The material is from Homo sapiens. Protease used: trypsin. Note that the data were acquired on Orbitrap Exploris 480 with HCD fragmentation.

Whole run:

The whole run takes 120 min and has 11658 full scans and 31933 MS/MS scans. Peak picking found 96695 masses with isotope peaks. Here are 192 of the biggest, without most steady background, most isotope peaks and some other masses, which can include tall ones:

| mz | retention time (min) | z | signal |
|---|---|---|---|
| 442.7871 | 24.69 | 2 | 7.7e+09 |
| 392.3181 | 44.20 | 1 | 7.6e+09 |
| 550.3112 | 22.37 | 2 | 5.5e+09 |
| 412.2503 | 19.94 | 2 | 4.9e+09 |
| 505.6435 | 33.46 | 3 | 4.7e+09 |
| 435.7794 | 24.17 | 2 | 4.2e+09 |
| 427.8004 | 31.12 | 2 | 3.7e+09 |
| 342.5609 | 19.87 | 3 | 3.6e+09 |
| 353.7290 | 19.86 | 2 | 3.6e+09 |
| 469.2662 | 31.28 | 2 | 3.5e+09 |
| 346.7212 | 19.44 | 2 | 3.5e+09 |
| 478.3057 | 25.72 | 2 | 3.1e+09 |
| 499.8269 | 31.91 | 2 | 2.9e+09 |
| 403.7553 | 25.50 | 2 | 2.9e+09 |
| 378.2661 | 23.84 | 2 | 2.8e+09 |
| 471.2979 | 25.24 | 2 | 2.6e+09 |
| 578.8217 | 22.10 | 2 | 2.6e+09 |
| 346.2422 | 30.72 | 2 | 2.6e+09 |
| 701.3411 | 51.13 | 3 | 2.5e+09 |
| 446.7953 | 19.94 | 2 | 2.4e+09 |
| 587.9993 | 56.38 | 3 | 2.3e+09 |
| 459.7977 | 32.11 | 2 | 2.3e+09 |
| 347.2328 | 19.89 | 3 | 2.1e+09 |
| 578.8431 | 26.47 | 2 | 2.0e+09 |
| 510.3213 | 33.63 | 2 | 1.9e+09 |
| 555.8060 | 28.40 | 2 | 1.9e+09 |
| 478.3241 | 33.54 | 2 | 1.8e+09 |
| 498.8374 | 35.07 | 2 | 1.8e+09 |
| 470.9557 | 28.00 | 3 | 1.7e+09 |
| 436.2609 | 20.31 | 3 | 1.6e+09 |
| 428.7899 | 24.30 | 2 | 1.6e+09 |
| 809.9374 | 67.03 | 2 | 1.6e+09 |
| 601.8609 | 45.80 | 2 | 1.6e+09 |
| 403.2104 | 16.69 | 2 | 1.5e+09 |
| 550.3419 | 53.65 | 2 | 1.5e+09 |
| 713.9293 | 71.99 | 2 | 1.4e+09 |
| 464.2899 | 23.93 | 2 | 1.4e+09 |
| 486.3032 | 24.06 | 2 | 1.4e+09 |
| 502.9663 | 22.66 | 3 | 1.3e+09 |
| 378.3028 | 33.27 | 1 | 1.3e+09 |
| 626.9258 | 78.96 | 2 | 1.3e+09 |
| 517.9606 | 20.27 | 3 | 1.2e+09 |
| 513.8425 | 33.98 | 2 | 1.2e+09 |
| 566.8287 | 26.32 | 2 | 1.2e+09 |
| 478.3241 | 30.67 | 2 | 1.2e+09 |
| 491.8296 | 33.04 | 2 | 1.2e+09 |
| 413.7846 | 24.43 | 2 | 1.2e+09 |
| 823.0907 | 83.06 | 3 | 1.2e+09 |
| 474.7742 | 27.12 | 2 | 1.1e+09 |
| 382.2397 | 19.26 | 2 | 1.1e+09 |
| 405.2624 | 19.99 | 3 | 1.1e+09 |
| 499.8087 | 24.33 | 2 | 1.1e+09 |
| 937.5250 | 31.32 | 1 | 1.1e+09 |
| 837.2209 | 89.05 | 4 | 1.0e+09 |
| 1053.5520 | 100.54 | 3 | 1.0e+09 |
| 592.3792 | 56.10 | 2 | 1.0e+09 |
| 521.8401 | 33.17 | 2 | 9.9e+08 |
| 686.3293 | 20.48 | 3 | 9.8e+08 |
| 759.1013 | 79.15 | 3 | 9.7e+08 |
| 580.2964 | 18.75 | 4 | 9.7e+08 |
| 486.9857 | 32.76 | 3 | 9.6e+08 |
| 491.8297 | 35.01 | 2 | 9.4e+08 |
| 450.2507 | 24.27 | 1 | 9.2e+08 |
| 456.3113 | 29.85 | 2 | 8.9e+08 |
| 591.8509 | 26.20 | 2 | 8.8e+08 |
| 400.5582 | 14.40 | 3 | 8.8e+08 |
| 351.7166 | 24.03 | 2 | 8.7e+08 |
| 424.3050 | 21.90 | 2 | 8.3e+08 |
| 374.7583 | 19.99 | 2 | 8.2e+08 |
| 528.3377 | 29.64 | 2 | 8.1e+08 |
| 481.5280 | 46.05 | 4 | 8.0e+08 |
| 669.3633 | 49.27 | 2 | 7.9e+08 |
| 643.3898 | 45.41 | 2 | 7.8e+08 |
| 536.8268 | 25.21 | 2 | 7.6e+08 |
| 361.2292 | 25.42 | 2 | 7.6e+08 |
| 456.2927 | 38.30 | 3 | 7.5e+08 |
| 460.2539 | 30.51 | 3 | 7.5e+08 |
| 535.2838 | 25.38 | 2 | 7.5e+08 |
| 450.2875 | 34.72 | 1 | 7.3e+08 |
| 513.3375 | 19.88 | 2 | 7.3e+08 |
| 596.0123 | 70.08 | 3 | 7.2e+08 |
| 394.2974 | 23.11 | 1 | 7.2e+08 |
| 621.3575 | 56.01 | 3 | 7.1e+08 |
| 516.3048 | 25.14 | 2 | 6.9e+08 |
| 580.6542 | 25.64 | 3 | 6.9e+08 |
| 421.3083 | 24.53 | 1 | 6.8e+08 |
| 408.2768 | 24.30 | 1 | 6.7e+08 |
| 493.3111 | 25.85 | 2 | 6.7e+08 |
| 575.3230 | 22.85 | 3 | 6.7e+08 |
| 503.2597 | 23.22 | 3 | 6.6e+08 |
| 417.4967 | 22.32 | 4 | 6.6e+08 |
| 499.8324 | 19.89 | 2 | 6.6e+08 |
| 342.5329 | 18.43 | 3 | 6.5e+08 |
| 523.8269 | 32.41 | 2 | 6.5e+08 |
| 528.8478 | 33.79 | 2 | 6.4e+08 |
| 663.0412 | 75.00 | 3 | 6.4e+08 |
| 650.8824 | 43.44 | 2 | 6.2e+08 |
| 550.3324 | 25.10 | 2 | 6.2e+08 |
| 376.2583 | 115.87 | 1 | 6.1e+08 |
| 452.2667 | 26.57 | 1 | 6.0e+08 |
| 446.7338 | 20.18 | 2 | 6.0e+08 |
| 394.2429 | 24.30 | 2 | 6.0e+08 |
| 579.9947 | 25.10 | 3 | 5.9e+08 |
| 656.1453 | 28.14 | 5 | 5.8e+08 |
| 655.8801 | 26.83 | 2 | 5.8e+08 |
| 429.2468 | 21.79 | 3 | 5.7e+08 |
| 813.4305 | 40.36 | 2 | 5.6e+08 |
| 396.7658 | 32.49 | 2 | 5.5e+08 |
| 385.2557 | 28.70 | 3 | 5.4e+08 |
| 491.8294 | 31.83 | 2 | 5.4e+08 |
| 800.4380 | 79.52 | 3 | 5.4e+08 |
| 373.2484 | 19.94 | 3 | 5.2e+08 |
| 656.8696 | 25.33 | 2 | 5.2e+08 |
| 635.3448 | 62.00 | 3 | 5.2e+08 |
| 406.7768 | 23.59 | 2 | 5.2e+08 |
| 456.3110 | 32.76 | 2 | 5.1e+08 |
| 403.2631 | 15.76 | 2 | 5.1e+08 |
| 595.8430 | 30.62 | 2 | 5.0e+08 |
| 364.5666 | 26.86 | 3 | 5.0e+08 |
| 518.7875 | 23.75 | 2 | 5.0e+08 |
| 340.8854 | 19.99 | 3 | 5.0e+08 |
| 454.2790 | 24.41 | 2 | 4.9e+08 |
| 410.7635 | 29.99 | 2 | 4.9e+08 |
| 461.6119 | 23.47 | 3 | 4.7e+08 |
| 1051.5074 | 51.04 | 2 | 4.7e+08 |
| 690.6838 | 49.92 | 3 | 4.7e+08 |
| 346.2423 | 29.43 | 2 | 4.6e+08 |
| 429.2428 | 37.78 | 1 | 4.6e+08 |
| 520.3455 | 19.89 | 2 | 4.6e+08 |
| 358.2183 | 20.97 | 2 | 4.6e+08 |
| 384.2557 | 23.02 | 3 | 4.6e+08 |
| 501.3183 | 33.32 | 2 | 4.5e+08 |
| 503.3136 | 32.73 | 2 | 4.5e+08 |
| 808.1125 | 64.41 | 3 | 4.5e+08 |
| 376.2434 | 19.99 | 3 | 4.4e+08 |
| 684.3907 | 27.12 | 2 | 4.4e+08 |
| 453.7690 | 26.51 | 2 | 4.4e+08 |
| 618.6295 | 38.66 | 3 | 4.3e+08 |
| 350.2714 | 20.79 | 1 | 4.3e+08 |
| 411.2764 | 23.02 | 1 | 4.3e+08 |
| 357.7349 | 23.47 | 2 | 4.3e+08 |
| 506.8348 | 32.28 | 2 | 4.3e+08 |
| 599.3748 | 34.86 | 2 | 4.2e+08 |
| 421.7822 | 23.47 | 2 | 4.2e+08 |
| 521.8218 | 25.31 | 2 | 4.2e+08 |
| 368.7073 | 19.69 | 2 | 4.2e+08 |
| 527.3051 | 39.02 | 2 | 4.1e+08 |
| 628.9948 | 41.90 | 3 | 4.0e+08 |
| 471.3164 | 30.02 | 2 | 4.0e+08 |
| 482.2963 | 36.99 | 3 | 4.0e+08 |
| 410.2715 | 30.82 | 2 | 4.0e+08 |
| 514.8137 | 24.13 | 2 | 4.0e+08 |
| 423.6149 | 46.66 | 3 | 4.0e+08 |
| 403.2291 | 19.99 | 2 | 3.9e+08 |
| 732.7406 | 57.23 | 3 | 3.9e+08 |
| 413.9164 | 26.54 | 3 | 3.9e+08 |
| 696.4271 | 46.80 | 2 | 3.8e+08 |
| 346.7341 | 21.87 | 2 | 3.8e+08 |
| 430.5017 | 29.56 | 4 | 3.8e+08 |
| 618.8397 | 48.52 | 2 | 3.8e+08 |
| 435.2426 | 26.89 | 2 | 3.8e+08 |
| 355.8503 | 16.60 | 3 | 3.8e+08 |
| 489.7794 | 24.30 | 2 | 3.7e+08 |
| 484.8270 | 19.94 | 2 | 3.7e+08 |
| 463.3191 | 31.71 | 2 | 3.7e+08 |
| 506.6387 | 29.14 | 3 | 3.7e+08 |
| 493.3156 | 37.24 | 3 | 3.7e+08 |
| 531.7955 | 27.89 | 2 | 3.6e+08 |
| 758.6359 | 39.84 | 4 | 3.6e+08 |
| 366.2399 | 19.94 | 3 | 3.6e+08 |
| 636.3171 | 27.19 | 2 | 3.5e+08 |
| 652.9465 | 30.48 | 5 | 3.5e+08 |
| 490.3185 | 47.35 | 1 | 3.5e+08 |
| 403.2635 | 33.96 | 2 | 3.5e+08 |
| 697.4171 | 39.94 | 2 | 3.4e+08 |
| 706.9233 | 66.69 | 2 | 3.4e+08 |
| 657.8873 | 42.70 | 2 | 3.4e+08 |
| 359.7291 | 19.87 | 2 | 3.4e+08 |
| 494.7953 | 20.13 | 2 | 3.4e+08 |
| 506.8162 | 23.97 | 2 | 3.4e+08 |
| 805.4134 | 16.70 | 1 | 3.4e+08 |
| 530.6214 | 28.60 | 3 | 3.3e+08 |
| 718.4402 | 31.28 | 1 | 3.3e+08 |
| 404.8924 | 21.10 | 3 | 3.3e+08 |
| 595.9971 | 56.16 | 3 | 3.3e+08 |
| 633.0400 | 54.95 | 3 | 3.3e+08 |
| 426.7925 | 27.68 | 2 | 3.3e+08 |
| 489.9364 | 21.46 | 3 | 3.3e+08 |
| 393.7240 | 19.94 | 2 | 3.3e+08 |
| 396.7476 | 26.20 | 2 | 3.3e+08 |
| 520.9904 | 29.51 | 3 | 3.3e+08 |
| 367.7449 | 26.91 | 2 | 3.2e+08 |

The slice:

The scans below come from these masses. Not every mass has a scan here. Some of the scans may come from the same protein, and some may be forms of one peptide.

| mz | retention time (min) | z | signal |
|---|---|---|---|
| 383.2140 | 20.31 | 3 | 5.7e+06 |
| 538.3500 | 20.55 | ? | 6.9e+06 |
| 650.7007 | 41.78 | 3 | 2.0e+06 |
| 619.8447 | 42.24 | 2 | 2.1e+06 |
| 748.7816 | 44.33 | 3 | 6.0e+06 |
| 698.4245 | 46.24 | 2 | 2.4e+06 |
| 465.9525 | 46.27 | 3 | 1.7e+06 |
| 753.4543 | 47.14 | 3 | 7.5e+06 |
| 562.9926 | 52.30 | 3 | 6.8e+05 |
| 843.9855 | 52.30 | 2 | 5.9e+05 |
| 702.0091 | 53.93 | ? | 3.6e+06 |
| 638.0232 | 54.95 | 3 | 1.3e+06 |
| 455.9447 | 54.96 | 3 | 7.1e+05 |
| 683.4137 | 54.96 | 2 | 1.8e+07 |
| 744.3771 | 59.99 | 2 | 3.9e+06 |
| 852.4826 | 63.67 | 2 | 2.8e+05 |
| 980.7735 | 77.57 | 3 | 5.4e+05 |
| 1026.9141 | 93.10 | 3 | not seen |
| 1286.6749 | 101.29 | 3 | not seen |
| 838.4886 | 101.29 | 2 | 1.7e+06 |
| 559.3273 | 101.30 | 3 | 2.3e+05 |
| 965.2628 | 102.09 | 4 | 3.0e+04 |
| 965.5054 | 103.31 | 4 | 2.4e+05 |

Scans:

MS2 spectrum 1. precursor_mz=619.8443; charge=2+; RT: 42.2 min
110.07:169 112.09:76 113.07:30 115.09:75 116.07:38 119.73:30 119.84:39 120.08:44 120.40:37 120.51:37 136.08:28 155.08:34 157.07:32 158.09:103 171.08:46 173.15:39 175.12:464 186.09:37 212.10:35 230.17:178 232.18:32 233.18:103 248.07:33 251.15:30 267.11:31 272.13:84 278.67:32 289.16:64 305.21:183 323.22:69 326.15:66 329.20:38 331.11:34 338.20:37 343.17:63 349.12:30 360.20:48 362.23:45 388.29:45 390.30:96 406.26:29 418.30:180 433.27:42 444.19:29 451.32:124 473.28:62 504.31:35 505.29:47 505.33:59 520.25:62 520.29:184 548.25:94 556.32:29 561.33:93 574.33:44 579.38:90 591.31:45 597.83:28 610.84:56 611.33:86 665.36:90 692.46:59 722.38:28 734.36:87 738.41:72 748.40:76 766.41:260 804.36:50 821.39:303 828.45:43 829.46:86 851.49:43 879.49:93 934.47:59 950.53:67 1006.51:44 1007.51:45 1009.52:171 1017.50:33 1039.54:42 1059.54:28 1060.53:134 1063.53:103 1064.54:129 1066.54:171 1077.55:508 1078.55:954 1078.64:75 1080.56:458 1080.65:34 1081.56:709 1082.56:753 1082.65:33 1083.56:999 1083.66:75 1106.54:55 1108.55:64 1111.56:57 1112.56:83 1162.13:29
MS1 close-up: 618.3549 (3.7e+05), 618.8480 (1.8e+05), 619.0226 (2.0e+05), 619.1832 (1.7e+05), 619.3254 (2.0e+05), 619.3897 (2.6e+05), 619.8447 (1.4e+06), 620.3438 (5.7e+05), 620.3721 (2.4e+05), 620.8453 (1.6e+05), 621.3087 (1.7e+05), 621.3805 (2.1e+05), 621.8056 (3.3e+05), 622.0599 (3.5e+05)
Top candidate: (tmtpro)-ISC(cam)TIANR
How sure: confident
Protein: Fibronectin (FN1, P02751)
Identified fragments: 112.09 (R-17 immonium); 158.09 (y1-17); 175.12 (y1); 272.13 (y2-17); 289.16 (y2); 305.21 (whole tag); 331.11 (int. SC(cam)T-18); 343.17 (y3-17); 349.12 (int. SC(cam)T); 360.20 (y3); 390.30 (a1); 418.30 (b1); 473.28 (y4); 505.33 (b2); 556.32 (y5-18); 574.33 (y5); 610.84 (precursor-18^2); 611.33 (precursor-17^2); 665.36 (b3); 734.36 (y6); 738.41 (a4); 748.40 (b4-18); 766.41 (b4); 804.36 (y7-17); 821.39 (y7); 851.49 (a5); 879.49 (b5); 950.53 (b6)

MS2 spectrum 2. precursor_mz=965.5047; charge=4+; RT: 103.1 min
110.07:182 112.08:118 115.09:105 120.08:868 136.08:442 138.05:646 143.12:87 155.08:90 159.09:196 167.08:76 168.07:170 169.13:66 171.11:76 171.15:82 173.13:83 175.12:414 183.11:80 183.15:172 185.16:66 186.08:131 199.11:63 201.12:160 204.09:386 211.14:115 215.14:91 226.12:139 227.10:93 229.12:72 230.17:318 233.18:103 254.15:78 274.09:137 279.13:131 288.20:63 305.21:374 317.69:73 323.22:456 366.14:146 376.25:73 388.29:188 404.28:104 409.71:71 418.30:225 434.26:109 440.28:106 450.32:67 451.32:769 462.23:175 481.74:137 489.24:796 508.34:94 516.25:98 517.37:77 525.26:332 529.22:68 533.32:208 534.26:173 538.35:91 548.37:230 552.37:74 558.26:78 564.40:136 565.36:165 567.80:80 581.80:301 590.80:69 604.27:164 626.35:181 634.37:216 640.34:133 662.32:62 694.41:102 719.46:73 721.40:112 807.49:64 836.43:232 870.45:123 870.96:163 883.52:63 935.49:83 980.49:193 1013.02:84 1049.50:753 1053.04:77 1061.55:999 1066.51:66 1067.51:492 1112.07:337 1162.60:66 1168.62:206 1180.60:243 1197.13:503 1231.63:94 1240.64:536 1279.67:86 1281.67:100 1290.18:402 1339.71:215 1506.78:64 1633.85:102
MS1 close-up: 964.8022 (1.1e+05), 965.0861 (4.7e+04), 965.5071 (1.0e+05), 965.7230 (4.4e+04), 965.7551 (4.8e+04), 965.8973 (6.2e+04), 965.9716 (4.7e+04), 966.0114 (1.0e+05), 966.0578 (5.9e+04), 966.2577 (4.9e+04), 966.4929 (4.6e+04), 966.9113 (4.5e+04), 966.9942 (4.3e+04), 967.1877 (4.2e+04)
Top candidate: (tmtpro)-EVTSDSGSIVVSGLTPGVEYVYTIQVLRDGQER selected as M+1
How sure: confident
Protein: Fibronectin (FN1, P02751)
Identified fragments: 136.08 (Y immonium); 143.12 (int. GL-28); 155.08 (int. PG); 171.11 (int. GL); 173.13 (int. VT-28); 175.12 (y1); 183.11 (int. VT-18); 199.11 (int. TP); 201.12 (int. VT); 215.14 (int. LT); 229.12 (int. VE); 254.15 (int. PGV); 305.21 (whole tag); 434.26 (b1); 489.24 (y4); 533.32 (b2); 604.27 (y5); 634.37 (b3); 721.40 (b4); 836.43 (b5); 870.45 (y14^2); 870.96 (y14^2 M+1); 980.49 (b7); 1013.02 (y17^2); 1049.50 (b8-18); 1053.04 (y18-17^2); 1061.55 (y18^2); 1067.51 (b8); 1112.07 (y19^2); 1162.60 (b9-18); 1168.62 (y20^2); 1180.60 (b9); 1197.13 (y21^2); 1231.63 (y22-18^2); 1240.64 (y22^2); 1279.67 (b10); 1281.67 (y23-17^2); 1290.18 (y23^2); 1339.71 (y24^2)

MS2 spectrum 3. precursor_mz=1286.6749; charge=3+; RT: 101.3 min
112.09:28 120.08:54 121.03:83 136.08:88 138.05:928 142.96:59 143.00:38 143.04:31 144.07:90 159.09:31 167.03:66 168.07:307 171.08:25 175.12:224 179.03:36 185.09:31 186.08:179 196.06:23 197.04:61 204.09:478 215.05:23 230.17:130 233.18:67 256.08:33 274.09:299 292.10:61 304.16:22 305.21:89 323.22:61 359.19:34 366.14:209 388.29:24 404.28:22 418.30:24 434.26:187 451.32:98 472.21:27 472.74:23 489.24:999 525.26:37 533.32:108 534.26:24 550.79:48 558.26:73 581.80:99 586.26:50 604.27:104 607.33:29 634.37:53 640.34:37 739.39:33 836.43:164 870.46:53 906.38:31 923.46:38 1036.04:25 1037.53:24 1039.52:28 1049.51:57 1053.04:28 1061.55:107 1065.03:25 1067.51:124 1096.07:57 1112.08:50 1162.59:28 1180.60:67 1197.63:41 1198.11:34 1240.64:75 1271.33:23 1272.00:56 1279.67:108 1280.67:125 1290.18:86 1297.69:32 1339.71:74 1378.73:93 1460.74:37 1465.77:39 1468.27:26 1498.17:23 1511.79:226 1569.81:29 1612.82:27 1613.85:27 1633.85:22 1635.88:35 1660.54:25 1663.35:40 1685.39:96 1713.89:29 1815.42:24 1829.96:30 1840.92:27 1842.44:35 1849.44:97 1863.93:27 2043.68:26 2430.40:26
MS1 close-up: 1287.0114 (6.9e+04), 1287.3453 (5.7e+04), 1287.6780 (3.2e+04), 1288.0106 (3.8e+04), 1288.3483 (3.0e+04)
Top candidate: (tmtpro)-EVTSDSGSIVVSGLTPGVEYVYTIQVLRDGQER
How sure: confident
Protein: Fibronectin (FN1, P02751)
Identified fragments: 112.09 (R-17 immonium); 136.08 (Y immonium); 175.12 (y1); 304.16 (y2); 305.21 (whole tag); 359.19 (int. SGLT); 434.26 (b1); 472.21 (y4-17); 489.24 (y4); 533.32 (b2); 550.79 (y9^2); 586.26 (y5-18); 604.27 (y5); 607.33 (y10^2); 634.37 (b3); 739.39 (y12^2); 836.43 (b5); 870.46 (y14^2); 923.46 (b6); 1039.52 (a8); 1049.51 (b8-18); 1053.04 (y18-17^2); 1061.55 (y18^2); 1067.51 (b8); 1112.08 (y19^2); 1162.59 (b9-18); 1180.60 (b9); 1240.64 (y22^2); 1279.67 (b10); 1280.67 (precursor-18^3); 1290.18 (y23^2); 1297.69 (y11-17); 1339.71 (y24^2); 1378.73 (b11); 1460.74 (y12-17); 1465.77 (b12); 1468.27 (y27^2); 1511.79 (y28^2); 1612.82 (y30^2); 1635.88 (b14); 1663.35 (y31^2); 1685.39 (b29^2); 1713.89 (b30^2); 1842.44 (b32^2)

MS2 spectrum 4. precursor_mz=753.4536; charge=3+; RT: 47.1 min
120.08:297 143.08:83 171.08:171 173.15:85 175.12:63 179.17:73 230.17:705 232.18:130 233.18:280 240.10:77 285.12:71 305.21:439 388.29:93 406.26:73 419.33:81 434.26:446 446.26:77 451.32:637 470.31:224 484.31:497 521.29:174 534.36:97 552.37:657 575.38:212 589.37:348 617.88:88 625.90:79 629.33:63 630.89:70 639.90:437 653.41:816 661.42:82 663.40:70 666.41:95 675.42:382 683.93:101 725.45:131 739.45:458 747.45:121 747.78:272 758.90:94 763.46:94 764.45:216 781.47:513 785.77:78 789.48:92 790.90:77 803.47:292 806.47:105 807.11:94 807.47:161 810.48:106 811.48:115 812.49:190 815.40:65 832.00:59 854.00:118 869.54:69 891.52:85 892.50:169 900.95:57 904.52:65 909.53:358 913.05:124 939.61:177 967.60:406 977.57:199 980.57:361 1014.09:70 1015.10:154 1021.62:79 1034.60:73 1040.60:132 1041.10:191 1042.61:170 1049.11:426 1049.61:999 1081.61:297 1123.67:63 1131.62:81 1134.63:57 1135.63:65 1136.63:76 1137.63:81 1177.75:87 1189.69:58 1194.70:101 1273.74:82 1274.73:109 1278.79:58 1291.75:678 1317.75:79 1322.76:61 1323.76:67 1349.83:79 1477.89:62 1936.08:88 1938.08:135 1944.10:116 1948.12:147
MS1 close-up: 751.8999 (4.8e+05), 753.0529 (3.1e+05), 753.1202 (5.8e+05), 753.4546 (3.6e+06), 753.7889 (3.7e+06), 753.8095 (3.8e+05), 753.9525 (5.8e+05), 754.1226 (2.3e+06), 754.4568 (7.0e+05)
Top candidate: none found

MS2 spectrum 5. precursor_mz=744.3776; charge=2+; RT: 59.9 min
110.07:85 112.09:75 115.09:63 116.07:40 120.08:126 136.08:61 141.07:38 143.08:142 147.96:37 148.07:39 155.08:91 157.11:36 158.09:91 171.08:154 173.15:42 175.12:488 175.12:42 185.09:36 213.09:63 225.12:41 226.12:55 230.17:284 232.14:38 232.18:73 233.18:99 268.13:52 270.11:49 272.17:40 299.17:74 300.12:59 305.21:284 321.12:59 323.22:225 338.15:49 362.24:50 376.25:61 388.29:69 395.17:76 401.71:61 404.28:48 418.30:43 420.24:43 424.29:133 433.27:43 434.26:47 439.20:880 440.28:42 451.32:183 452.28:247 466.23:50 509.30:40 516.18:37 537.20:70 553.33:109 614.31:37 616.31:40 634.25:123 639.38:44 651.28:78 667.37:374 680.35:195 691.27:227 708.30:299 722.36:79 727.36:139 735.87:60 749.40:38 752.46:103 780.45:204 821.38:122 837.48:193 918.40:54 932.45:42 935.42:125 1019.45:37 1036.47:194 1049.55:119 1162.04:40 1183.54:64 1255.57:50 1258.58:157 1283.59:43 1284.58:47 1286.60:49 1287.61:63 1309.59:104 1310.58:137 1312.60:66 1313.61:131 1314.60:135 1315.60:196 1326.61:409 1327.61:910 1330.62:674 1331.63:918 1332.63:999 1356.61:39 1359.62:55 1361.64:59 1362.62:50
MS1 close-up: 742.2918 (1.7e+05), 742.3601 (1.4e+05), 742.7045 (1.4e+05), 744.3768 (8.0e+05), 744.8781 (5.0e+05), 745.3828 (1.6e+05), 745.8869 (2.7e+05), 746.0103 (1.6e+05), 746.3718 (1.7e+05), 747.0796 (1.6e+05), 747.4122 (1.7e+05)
Top candidate: (tmtpro)-FTNIGPDTM(diox)R
How sure: fairly confident
Protein: Fibronectin (FN1, P02751)
Identified fragments: 112.09 (R-17 immonium); 120.08 (F immonium); 157.11 (y1-18); 158.09 (y1-17); 175.12 (y1); 270.11 (int. GPD); 305.21 (whole tag); 321.12 (y2-17); 338.15 (y2); 424.29 (a1); 439.20 (y3); 452.28 (b1); 537.20 (y4-17); 553.33 (b2); 634.25 (y5-17); 639.38 (a3); 651.28 (y5); 667.37 (b3); 691.27 (y6-17); 708.30 (y6); 735.87 (precursor-17^2); 752.46 (a4); 780.45 (b4); 821.38 (y7); 837.48 (b5); 918.40 (y8-17); 935.42 (y8); 1019.45 (y9-17); 1036.47 (y9); 1049.55 (b7)

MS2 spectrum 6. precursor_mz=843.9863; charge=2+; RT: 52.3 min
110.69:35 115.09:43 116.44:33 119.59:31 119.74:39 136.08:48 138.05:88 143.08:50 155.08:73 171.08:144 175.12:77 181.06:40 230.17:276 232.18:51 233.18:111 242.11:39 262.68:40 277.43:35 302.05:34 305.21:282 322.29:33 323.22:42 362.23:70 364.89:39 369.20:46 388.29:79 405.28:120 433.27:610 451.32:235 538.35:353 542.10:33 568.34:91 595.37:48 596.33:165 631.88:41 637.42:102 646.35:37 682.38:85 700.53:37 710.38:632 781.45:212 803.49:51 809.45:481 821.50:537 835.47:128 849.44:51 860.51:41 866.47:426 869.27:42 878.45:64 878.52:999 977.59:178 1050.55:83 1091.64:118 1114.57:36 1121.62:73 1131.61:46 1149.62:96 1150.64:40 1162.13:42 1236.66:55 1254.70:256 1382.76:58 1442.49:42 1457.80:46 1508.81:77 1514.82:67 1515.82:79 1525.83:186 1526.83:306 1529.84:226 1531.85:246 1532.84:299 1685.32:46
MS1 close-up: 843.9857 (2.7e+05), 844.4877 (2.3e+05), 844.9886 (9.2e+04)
Top candidate: (tmtpro)-QYNVGPSVSK(tmtpro)
How sure: confident
Protein: Fibronectin (FN1, P02751)
Identified fragments: 136.08 (Y immonium); 155.08 (int. GP); 242.11 (int. GPS); 305.21 (whole tag); 405.28 (a1); 433.27 (b1); 451.32 (y1); 538.35 (y2); 568.34 (a2); 596.33 (b2); 637.42 (y3); 682.38 (a3); 710.38 (b3); 781.45 (a4); 803.49 (y5-18); 809.45 (b4); 821.50 (y5); 835.47 (precursor-17^2); 849.44 (b5-17); 860.51 (y6-18); 866.47 (b5); 878.52 (y6); 977.59 (y7); 1050.55 (b7); 1091.64 (y8); 1121.62 (a8); 1131.61 (b8-18); 1149.62 (b8); 1236.66 (b9); 1254.70 (y9)

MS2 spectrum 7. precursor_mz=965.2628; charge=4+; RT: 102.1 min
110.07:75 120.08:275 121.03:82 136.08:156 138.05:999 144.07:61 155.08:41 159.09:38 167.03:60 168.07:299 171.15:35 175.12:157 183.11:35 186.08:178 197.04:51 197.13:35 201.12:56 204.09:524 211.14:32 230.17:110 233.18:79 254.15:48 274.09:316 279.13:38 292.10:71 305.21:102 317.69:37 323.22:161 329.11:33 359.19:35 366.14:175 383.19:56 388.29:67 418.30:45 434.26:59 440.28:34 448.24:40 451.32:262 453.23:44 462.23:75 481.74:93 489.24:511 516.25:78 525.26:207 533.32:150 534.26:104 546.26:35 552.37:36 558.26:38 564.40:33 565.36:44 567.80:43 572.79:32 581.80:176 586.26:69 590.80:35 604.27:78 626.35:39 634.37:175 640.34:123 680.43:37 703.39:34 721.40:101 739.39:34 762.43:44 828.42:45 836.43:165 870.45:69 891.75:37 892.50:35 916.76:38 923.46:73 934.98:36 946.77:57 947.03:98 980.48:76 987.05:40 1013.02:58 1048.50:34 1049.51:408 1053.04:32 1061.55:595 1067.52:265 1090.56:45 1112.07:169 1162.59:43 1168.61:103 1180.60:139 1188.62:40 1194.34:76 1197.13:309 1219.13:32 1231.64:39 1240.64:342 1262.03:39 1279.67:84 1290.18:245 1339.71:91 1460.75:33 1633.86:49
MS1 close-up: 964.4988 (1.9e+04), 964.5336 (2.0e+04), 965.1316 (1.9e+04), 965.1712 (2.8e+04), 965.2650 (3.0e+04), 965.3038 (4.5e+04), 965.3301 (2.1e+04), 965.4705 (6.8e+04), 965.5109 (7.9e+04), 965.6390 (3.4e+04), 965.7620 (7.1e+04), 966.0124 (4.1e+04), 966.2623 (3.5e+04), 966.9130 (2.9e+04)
The same neutral mass as scan 3, at another charge. The peaks in common include scan 3's y5, y12^2, y14^2, y18^2, y19^2, y22^2, y23^2 and y24^2.
Top candidate: (tmtpro)-EVTSDSGSIVVSGLTPGVEYVYTIQVLRDGQER
How sure: fairly confident
Protein: Fibronectin (FN1, P02751)
Identified fragments: 136.08 (Y immonium); 155.08 (int. PG); 175.12 (y1); 183.11 (int. VT-18); 201.12 (int. VT); 254.15 (int. PGV); 305.21 (whole tag); 359.19 (int. SGLT); 383.19 (int. PGVE); 434.26 (b1); 489.24 (y4); 533.32 (b2); 546.26 (int. PGVEY); 586.26 (y5-18); 604.27 (y5); 634.37 (b3); 703.39 (b4-18); 721.40 (b4); 739.39 (y12^2); 836.43 (b5); 870.45 (y14^2); 923.46 (b6); 934.98 (y15^2); 980.48 (b7); 1013.02 (y17^2); 1049.51 (b8-18); 1053.04 (y18-17^2); 1061.55 (y18^2); 1067.52 (b8); 1112.07 (y19^2); 1162.59 (b9-18); 1168.61 (y20^2); 1180.60 (b9); 1188.62 (y21-17^2); 1197.13 (y21^2); 1231.64 (y22-18^2); 1240.64 (y22^2); 1279.67 (b10); 1290.18 (y23^2); 1339.71 (y24^2); 1460.75 (y12-17)

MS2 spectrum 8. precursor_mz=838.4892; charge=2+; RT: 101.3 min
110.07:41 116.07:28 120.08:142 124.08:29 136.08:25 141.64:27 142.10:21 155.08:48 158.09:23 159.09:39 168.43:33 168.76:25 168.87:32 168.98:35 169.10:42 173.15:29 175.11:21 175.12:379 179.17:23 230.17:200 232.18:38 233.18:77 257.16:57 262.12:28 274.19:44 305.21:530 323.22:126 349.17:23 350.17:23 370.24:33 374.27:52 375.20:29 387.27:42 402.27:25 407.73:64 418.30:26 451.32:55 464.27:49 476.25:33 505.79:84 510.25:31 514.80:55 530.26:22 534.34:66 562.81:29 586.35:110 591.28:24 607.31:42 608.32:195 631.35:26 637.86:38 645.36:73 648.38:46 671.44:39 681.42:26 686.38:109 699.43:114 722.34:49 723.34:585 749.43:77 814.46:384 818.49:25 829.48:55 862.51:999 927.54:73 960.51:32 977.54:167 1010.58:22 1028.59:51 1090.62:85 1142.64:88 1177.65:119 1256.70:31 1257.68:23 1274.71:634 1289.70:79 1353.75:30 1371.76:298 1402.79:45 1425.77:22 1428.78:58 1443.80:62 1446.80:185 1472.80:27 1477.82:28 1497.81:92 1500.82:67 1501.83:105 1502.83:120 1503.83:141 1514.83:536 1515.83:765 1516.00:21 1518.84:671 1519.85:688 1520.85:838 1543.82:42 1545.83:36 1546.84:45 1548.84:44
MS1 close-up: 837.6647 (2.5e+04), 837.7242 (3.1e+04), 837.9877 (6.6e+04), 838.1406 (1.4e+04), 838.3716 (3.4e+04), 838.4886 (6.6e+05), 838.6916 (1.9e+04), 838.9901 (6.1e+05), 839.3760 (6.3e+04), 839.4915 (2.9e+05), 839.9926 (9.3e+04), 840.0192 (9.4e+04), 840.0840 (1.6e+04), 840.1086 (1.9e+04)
Top candidate: (tmtpro)-PPSIDLTNFLVR
How sure: confident
Protein: Fibronectin (FN1, P02751)
Identified fragments: 120.08 (F immonium); 158.09 (y1-17); 175.12 (y1); 257.16 (y2-17); 274.19 (y2); 305.21 (whole tag); 370.24 (y3-17); 374.27 (a1); 375.20 (int. NFL); 387.27 (y3); 402.27 (b1); 476.25 (int. LTNF); 534.34 (y4); 586.35 (b3); 631.35 (y5-17); 637.86 (y11^2); 648.38 (y5); 671.44 (a4); 681.42 (b4-18); 699.43 (b4); 749.43 (y6); 814.46 (b5); 829.48 (precursor-18^2); 862.51 (y7); 927.54 (b6); 960.51 (y8-17); 977.54 (y8); 1010.58 (b7-18); 1028.59 (b7); 1090.62 (y9); 1142.64 (b8); 1177.65 (y10); 1256.70 (y11-18); 1257.68 (y11-17); 1274.71 (y11); 1289.70 (b9); 1402.79 (b10)

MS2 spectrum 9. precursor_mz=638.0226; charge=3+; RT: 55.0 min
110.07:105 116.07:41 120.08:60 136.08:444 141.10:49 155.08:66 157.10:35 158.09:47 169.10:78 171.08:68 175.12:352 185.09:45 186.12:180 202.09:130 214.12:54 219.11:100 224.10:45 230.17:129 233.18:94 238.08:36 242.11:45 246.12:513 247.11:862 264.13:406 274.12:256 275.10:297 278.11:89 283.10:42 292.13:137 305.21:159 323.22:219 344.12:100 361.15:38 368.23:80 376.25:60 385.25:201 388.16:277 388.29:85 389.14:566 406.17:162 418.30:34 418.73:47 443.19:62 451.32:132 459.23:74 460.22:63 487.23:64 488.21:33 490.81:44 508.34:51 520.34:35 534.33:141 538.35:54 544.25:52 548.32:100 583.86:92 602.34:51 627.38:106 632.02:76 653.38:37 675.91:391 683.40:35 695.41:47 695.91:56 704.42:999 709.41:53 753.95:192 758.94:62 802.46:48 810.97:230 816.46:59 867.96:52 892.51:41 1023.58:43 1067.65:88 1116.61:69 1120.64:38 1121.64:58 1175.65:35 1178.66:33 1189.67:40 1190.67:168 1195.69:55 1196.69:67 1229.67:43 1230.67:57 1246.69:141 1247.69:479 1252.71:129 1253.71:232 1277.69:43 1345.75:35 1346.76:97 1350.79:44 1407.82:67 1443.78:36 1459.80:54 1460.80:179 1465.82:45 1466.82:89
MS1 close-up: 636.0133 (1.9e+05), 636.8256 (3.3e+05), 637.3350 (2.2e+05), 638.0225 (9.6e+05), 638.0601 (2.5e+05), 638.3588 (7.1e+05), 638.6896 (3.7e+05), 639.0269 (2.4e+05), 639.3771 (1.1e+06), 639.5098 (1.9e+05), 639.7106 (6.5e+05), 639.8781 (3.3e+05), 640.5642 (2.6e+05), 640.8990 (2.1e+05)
Top candidate: QYNVGPSVSK(tmtpro)YPLR
How sure: confident
Protein: Fibronectin (FN1, P02751)
Identified fragments: 136.08 (Y immonium); 155.08 (int. GP); 157.10 (int. VG); 158.09 (y1-17); 175.12 (y1); 185.09 (int. PS); 186.12 (int. NV-28); 214.12 (int. NV); 224.10 (int. GPS-18); 242.11 (int. GPS); 264.13 (a2); 274.12 (b2-18); 275.10 (b2-17); 278.11 (int. YN); 292.13 (b2); 305.21 (whole tag); 368.23 (y3-17); 385.25 (y3); 388.16 (b3-18); 389.14 (b3-17); 406.17 (b3); 487.23 (b4-18); 488.21 (b4-17); 490.81 (y5^2); 520.34 (int. SK(tmtpro)); 534.33 (y6^2); 544.25 (b5-18); 548.32 (y4); 583.86 (y7^2); 627.38 (y8^2); 632.02 (precursor-18^3); 675.91 (y9^2); 683.40 (int. SK(tmtpro)Y); 695.41 (y10-18^2); 695.91 (y10-17^2); 704.42 (y10^2); 753.95 (y11^2); 802.46 (y12-17^2); 810.97 (y12^2); 892.51 (y13^2); 1067.65 (y6); 1350.79 (y9); 1407.82 (y10)

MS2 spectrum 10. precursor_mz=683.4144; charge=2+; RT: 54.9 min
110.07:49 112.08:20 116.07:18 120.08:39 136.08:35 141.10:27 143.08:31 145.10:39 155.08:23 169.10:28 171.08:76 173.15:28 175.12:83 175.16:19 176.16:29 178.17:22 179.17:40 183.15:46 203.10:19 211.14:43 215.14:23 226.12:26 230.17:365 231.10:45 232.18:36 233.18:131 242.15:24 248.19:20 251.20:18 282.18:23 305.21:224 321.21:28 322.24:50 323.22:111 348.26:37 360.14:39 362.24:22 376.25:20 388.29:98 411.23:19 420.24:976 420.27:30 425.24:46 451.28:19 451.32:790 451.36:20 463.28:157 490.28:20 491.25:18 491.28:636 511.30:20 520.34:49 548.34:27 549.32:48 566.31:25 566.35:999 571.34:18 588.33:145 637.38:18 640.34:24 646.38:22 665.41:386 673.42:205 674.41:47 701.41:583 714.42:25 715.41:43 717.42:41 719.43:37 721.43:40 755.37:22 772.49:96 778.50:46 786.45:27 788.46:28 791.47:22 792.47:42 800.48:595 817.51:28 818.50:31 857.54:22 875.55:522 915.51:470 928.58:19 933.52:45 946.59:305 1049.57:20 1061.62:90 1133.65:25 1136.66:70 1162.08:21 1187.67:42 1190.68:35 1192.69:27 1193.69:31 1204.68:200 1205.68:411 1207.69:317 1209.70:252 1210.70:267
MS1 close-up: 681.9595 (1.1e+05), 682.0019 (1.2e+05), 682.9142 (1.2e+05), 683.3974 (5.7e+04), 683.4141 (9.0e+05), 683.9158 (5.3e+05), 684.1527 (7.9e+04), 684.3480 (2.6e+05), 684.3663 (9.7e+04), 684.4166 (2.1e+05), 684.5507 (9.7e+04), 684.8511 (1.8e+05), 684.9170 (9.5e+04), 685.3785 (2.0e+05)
Top candidate: (tmtpro)-DAPIVN(deam)K(tmtpro)
How sure: confident
Protein: Fibronectin (FN1, P02751)
Identified fragments: 141.10 (int. AP-28); 169.10 (int. AP); 183.15 (int. PI-28); 211.14 (int. PI); 282.18 (int. API); 305.21 (whole tag); 420.24 (b1); 425.24 (int. PIVN(deam)); 451.32 (y1); 463.28 (a2); 491.28 (b2); 548.34 (y2-18); 549.32 (y2-17); 566.35 (y2); 588.33 (b3); 665.41 (y3); 673.42 (a4); 674.41 (precursor-18^2); 701.41 (b4); 772.49 (a5); 778.50 (y4); 800.48 (b5); 875.55 (y5); 915.51 (b6); 946.59 (y6)

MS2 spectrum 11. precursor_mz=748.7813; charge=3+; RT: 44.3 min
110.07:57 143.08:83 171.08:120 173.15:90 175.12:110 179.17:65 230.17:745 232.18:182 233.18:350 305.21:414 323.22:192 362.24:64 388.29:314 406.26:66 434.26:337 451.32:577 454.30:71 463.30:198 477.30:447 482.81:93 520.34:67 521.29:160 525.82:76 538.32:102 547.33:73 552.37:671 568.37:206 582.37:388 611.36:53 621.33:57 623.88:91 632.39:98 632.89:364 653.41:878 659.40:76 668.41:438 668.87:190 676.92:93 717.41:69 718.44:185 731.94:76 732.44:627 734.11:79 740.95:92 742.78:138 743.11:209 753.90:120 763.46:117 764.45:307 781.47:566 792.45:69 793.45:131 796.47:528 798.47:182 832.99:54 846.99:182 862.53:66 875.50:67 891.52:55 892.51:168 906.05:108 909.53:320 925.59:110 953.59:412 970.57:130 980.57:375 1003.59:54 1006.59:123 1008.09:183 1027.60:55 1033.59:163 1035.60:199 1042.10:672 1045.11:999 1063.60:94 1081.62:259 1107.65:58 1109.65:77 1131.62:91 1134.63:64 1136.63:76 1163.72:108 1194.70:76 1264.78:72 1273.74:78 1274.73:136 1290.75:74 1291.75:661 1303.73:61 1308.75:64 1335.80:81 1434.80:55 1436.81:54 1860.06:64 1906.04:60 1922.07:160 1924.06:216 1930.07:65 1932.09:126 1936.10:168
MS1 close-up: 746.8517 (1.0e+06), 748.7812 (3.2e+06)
Top candidate: (tmtpro)-ESK(tmtpro)PLTAQQTTK(tmtpro)
How sure: confident
Protein: Fibronectin (FN1, P02751)
Identified fragments: 305.21 (whole tag); 406.26 (a1); 434.26 (b1); 451.32 (y1); 477.30 (b3^2); 520.34 (int. SK(tmtpro)); 521.29 (b2); 525.82 (b4^2); 552.37 (y2); 582.37 (b5^2); 623.88 (b6-18^2); 632.89 (b6^2); 653.41 (y3); 659.40 (b7-18^2); 668.41 (b7^2); 732.44 (b8^2); 742.78 (precursor-18^3); 743.11 (precursor-17^3); 763.46 (y4-18); 764.45 (y4-17); 781.47 (y4); 796.47 (b9^2); 846.99 (b10^2); 862.53 (y10^2); 891.52 (y5-18); 892.51 (y5-17); 906.05 (y11^2); 909.53 (y5); 925.59 (a3); 953.59 (b3); 980.57 (y6); 1063.60 (y7-18); 1081.62 (y7); 1163.72 (b5); 1194.70 (y8); 1264.78 (b6); 1273.74 (y9-18); 1274.73 (y9-17); 1291.75 (y9); 1335.80 (b7)

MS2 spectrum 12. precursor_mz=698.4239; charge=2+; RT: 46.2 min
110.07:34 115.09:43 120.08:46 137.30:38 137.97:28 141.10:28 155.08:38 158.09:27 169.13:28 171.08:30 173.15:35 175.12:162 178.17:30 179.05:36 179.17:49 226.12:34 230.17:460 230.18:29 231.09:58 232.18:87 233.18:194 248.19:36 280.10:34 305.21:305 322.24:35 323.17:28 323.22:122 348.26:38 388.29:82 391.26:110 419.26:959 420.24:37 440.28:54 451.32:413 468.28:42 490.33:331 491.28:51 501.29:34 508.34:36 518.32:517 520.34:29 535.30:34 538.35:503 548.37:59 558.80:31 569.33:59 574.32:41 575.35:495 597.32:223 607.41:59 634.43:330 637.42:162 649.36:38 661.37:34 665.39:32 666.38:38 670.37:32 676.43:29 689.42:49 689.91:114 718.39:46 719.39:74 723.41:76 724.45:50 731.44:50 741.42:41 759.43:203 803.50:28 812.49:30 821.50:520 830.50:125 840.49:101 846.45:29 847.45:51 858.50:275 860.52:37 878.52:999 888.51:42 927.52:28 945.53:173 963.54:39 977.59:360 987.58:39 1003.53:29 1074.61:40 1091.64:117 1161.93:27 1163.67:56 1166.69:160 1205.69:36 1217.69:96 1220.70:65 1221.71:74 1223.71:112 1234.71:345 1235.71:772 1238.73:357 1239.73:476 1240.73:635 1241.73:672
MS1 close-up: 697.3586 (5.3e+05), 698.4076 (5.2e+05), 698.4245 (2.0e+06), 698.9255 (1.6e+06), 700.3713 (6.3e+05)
Against scan 6, the neutral mass is about 291.12 Da lighter. Recurring here: scan 6's y1, y2, y3, y5, y6 and y7. Moved by the same mass: scan 6's b3 to 419.26 (b1 here), b4 to 518.32 (b2 here), b5 to 575.35 (b3 here), b7 to 759.43 (b5 here), b8 to 858.50 (b6 here).
Top candidate: (tmtpro)-NVGPSVSK(tmtpro)
How sure: confident
Protein: Fibronectin (FN1, P02751)
Identified fragments: 155.08 (int. GP); 305.21 (whole tag); 391.26 (a1); 419.26 (b1); 451.32 (y1); 490.33 (a2); 518.32 (b2); 520.34 (y2-18); 538.35 (y2); 575.35 (b3); 637.42 (y3); 689.42 (precursor-18^2); 689.91 (precursor-17^2); 724.45 (y4); 731.44 (a5); 741.42 (b5-18); 759.43 (b5); 803.50 (y5-18); 821.50 (y5); 830.50 (a6); 840.49 (b6-18); 858.50 (b6); 860.52 (y6-18); 878.52 (y6); 927.52 (b7-18); 945.53 (b7); 977.59 (y7)

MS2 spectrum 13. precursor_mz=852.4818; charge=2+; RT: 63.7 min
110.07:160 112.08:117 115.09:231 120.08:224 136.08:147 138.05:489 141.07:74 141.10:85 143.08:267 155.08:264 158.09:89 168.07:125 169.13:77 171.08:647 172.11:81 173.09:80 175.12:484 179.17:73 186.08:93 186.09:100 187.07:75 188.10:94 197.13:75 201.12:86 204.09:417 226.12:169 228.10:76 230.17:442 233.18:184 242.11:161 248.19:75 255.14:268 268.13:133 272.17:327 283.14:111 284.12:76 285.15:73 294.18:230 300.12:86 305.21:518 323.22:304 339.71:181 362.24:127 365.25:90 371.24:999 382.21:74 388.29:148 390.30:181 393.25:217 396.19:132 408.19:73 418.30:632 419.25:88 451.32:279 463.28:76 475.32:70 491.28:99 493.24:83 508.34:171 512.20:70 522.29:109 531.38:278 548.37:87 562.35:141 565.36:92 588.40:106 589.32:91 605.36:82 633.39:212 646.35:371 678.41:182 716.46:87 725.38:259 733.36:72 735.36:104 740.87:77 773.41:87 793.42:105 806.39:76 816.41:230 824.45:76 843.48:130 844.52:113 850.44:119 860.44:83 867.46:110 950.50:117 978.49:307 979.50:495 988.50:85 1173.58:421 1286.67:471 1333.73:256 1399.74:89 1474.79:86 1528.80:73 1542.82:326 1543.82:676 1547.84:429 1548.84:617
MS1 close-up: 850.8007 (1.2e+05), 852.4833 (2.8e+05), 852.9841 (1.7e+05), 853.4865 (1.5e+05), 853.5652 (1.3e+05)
Top candidate: (tmtpro)-LIGQQSTVSDVPR
How sure: confident
Protein: Fibronectin (FN1, P02751)
Identified fragments: 158.09 (y1-17); 175.12 (y1); 255.14 (y2-17); 272.17 (y2); 305.21 (whole tag); 371.24 (y3); 390.30 (a1); 418.30 (b1); 531.38 (b2); 588.40 (b3); 716.46 (b4); 773.41 (y7); 843.48 (precursor-18^2); 844.52 (b5); 860.44 (y8); 988.50 (y9); 1173.58 (y11); 1286.67 (y12); 1333.73 (b10)

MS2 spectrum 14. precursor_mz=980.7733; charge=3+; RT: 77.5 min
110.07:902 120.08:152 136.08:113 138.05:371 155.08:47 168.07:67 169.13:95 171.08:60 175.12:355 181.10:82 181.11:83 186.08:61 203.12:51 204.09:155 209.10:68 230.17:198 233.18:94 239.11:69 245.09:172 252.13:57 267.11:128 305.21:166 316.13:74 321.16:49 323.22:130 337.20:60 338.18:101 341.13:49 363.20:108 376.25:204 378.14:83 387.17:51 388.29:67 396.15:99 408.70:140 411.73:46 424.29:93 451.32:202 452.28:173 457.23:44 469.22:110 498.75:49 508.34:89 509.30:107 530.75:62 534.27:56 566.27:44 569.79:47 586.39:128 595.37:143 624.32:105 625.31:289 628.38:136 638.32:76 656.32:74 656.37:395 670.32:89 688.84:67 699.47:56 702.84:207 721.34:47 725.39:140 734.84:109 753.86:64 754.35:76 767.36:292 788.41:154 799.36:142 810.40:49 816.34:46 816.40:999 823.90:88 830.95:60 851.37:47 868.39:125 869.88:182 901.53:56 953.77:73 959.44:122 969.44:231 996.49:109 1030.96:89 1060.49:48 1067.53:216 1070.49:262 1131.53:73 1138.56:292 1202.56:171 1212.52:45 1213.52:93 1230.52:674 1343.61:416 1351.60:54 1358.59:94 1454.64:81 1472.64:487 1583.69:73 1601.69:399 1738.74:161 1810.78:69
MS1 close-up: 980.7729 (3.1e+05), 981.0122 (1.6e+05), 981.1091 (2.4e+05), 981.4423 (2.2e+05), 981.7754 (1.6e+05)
Top candidate: (tmtpro)-FGFC(cam)PM(ox)AAHEEIC(cam)TTNEGVMYR
How sure: confident
Protein: Fibronectin (FN1, P02751)
Identified fragments: 110.07 (H immonium); 120.08 (F immonium); 136.08 (Y immonium); 175.12 (y1); 181.11 (int. AH-28); 209.10 (int. AH); 239.11 (int. HE-28); 245.09 (int. PM(ox)); 267.11 (int. HE); 305.21 (whole tag); 316.13 (int. PM(ox)A); 321.16 (y2-17); 338.18 (y2); 378.14 (int. HEE-18); 387.17 (int. PM(ox)AA); 396.15 (int. HEE); 424.29 (a1); 452.28 (b1); 469.22 (y3); 509.30 (b2); 625.31 (y5); 628.38 (a3); 656.37 (b3); 670.32 (b9^2); 734.84 (b10^2); 754.35 (y6); 788.41 (a4); 799.36 (b11^2); 816.40 (b4); 851.37 (y7-17); 868.39 (y7); 869.88 (y14^2); 959.44 (precursor-64^3); 969.44 (y8); 996.49 (b6-64); 1060.49 (b6); 1067.53 (b7-64); 1070.49 (y9); 1131.53 (b7); 1138.56 (b8-64); 1202.56 (b8); 1212.52 (y10-18); 1230.52 (y10); 1343.61 (y11); 1454.64 (y12-18); 1472.64 (y12); 1583.69 (y13-18); 1601.69 (y13); 1738.74 (y14)

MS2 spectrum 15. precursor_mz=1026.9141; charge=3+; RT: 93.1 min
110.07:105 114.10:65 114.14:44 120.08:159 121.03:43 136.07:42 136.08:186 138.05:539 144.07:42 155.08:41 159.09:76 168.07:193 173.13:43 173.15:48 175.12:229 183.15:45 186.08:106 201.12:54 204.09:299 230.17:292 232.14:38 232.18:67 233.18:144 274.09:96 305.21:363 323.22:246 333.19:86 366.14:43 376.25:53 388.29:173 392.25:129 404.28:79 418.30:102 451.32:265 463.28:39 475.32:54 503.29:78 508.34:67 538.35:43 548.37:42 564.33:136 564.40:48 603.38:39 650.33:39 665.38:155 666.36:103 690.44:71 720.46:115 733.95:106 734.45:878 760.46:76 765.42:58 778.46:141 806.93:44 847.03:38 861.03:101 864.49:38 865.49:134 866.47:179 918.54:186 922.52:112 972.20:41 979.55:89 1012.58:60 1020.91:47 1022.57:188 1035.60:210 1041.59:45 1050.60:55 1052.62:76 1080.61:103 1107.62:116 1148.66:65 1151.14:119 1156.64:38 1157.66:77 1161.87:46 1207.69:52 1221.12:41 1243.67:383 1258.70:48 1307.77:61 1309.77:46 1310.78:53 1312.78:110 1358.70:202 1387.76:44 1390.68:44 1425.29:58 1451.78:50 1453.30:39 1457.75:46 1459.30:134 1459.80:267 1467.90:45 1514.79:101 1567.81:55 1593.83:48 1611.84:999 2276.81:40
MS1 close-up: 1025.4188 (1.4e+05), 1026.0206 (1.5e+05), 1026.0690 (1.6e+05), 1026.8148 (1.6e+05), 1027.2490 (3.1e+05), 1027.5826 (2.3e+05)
Top candidate: (tmtpro)-STATISGLK(tmtpro)PGVDYTITVYAVTGR
How sure: confident
Protein: Fibronectin (FN1, P02751)
Identified fragments: 136.08 (Y immonium); 155.08 (int. PG); 173.13 (int. IS-28); 175.12 (y1); 201.12 (int. IS); 232.14 (y2); 305.21 (whole tag); 333.19 (y3); 392.25 (b1); 503.29 (y5); 564.33 (b3); 665.38 (b4); 666.36 (y6); 690.44 (int. SGLK(tmtpro)); 734.45 (b9^2); 760.46 (b5-18); 765.42 (y7); 778.46 (b5); 861.03 (b12^2); 865.49 (b6); 866.47 (y8); 918.54 (b13^2); 922.52 (b7); 979.55 (y9); 1020.91 (precursor-18^3); 1022.57 (y16^2); 1035.60 (b8); 1041.59 (b15-18^2); 1050.60 (b15^2); 1080.61 (y10); 1107.62 (y18^2); 1148.66 (b17-18^2); 1151.14 (y19^2); 1157.66 (b17^2); 1207.69 (y20^2); 1243.67 (y11); 1358.70 (y12); 1457.75 (y13); 1467.90 (b9); 1514.79 (y14); 1593.83 (y15-18); 1611.84 (y15)

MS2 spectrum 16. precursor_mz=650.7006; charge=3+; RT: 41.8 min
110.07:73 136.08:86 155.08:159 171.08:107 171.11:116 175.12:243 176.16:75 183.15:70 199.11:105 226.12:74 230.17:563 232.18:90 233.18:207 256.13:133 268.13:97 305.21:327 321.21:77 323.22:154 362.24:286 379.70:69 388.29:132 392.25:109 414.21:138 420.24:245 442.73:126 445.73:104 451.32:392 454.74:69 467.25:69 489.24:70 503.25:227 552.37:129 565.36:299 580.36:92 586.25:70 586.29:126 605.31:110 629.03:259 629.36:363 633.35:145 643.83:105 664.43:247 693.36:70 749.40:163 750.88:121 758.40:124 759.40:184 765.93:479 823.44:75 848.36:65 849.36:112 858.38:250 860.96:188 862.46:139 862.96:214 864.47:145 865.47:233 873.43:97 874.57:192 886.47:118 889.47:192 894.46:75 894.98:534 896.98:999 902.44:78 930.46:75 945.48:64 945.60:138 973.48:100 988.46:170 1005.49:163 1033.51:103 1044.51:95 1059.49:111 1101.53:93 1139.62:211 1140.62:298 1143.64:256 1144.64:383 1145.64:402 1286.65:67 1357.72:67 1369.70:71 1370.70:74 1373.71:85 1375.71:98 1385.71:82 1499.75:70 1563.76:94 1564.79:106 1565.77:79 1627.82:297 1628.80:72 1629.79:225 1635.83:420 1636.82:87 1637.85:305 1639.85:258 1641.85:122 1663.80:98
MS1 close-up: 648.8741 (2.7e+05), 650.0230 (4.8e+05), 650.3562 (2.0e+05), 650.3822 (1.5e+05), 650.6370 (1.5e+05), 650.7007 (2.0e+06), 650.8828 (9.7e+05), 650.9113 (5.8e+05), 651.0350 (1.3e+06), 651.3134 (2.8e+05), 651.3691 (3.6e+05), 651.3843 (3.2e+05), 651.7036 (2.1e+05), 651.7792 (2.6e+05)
Relative to scan 10, this peptide measures about 584.27 Da heavier. Recurring here: that scan's b1 and y1. Moved by the same mass: that scan's b6 to 1499.75 (b11 here).
Top candidate: (tmtpro)-DGQERDAPIVNK(tmtpro)
How sure: confident
Protein: Fibronectin (FN1, P02751)
Identified fragments: 305.21 (whole tag); 392.25 (a1); 420.24 (b1); 445.73 (b5^2); 451.32 (y1); 503.25 (b6^2); 565.36 (y2); 605.31 (b3); 643.83 (b9^2); 664.43 (y3); 693.36 (b10^2); 765.93 (y11^2); 873.43 (b5-17); 874.57 (y5); 945.60 (y6); 988.46 (b6-17); 1005.49 (b6); 1059.49 (b7-17); 1286.65 (b9); 1385.71 (b10); 1499.75 (b11)

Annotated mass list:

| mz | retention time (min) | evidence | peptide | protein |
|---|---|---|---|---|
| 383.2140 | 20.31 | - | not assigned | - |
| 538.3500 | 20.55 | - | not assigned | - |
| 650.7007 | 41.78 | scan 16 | (tmtpro)-DGQERDAPIVNK(tmtpro) | FN1 |
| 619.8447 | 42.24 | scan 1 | (tmtpro)-ISC(cam)TIANR | FN1 |
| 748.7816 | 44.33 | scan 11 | (tmtpro)-ESK(tmtpro)PLTAQQTTK(tmtpro) | FN1 |
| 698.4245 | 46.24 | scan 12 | (tmtpro)-NVGPSVSK(tmtpro) | FN1 |
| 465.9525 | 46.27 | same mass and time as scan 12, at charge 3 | (tmtpro)-NVGPSVSK(tmtpro) | FN1 |
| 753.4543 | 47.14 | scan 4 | not assigned | - |
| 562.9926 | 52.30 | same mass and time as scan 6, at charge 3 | (tmtpro)-QYNVGPSVSK(tmtpro) | FN1 |
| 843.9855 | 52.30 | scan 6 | (tmtpro)-QYNVGPSVSK(tmtpro) | FN1 |
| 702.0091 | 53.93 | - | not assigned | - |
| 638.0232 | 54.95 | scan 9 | QYNVGPSVSK(tmtpro)YPLR | FN1 |
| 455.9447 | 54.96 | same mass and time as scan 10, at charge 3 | (tmtpro)-DAPIVN(deam)K(tmtpro) | FN1 |
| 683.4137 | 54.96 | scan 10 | (tmtpro)-DAPIVN(deam)K(tmtpro) | FN1 |
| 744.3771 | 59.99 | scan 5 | (tmtpro)-FTNIGPDTM(diox)R | FN1 |
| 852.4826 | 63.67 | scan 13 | (tmtpro)-LIGQQSTVSDVPR | FN1 |
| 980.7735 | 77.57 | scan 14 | (tmtpro)-FGFC(cam)PM(ox)AAHEEIC(cam)TTNEGVMYR | FN1 |
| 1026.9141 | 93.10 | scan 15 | (tmtpro)-STATISGLK(tmtpro)PGVDYTITVYAVTGR | FN1 |
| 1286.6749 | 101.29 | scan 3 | (tmtpro)-EVTSDSGSIVVSGLTPGVEYVYTIQVLRDGQER | FN1 |
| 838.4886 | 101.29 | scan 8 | (tmtpro)-PPSIDLTNFLVR | FN1 |
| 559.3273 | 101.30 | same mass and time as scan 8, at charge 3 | (tmtpro)-PPSIDLTNFLVR | FN1 |
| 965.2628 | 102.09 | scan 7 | (tmtpro)-EVTSDSGSIVVSGLTPGVEYVYTIQVLRDGQER | FN1 |
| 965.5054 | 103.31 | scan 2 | (tmtpro)-EVTSDSGSIVVSGLTPGVEYVYTIQVLRDGQER selected as M+1 | FN1 |

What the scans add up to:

- Scans 1, 2, 3, 5, 6, 7, 8, 9, 10, 11, 12, 13, 14, 15 and 16: 13 peptides of Fibronectin (FN1, P02751). These scans cover residues 133-140, 458-479, 985-996, 1041-1054, 1130-1169, 1366-1375, 1381-1392, 1531-1543 and 1592-1615 of its 2477 residues.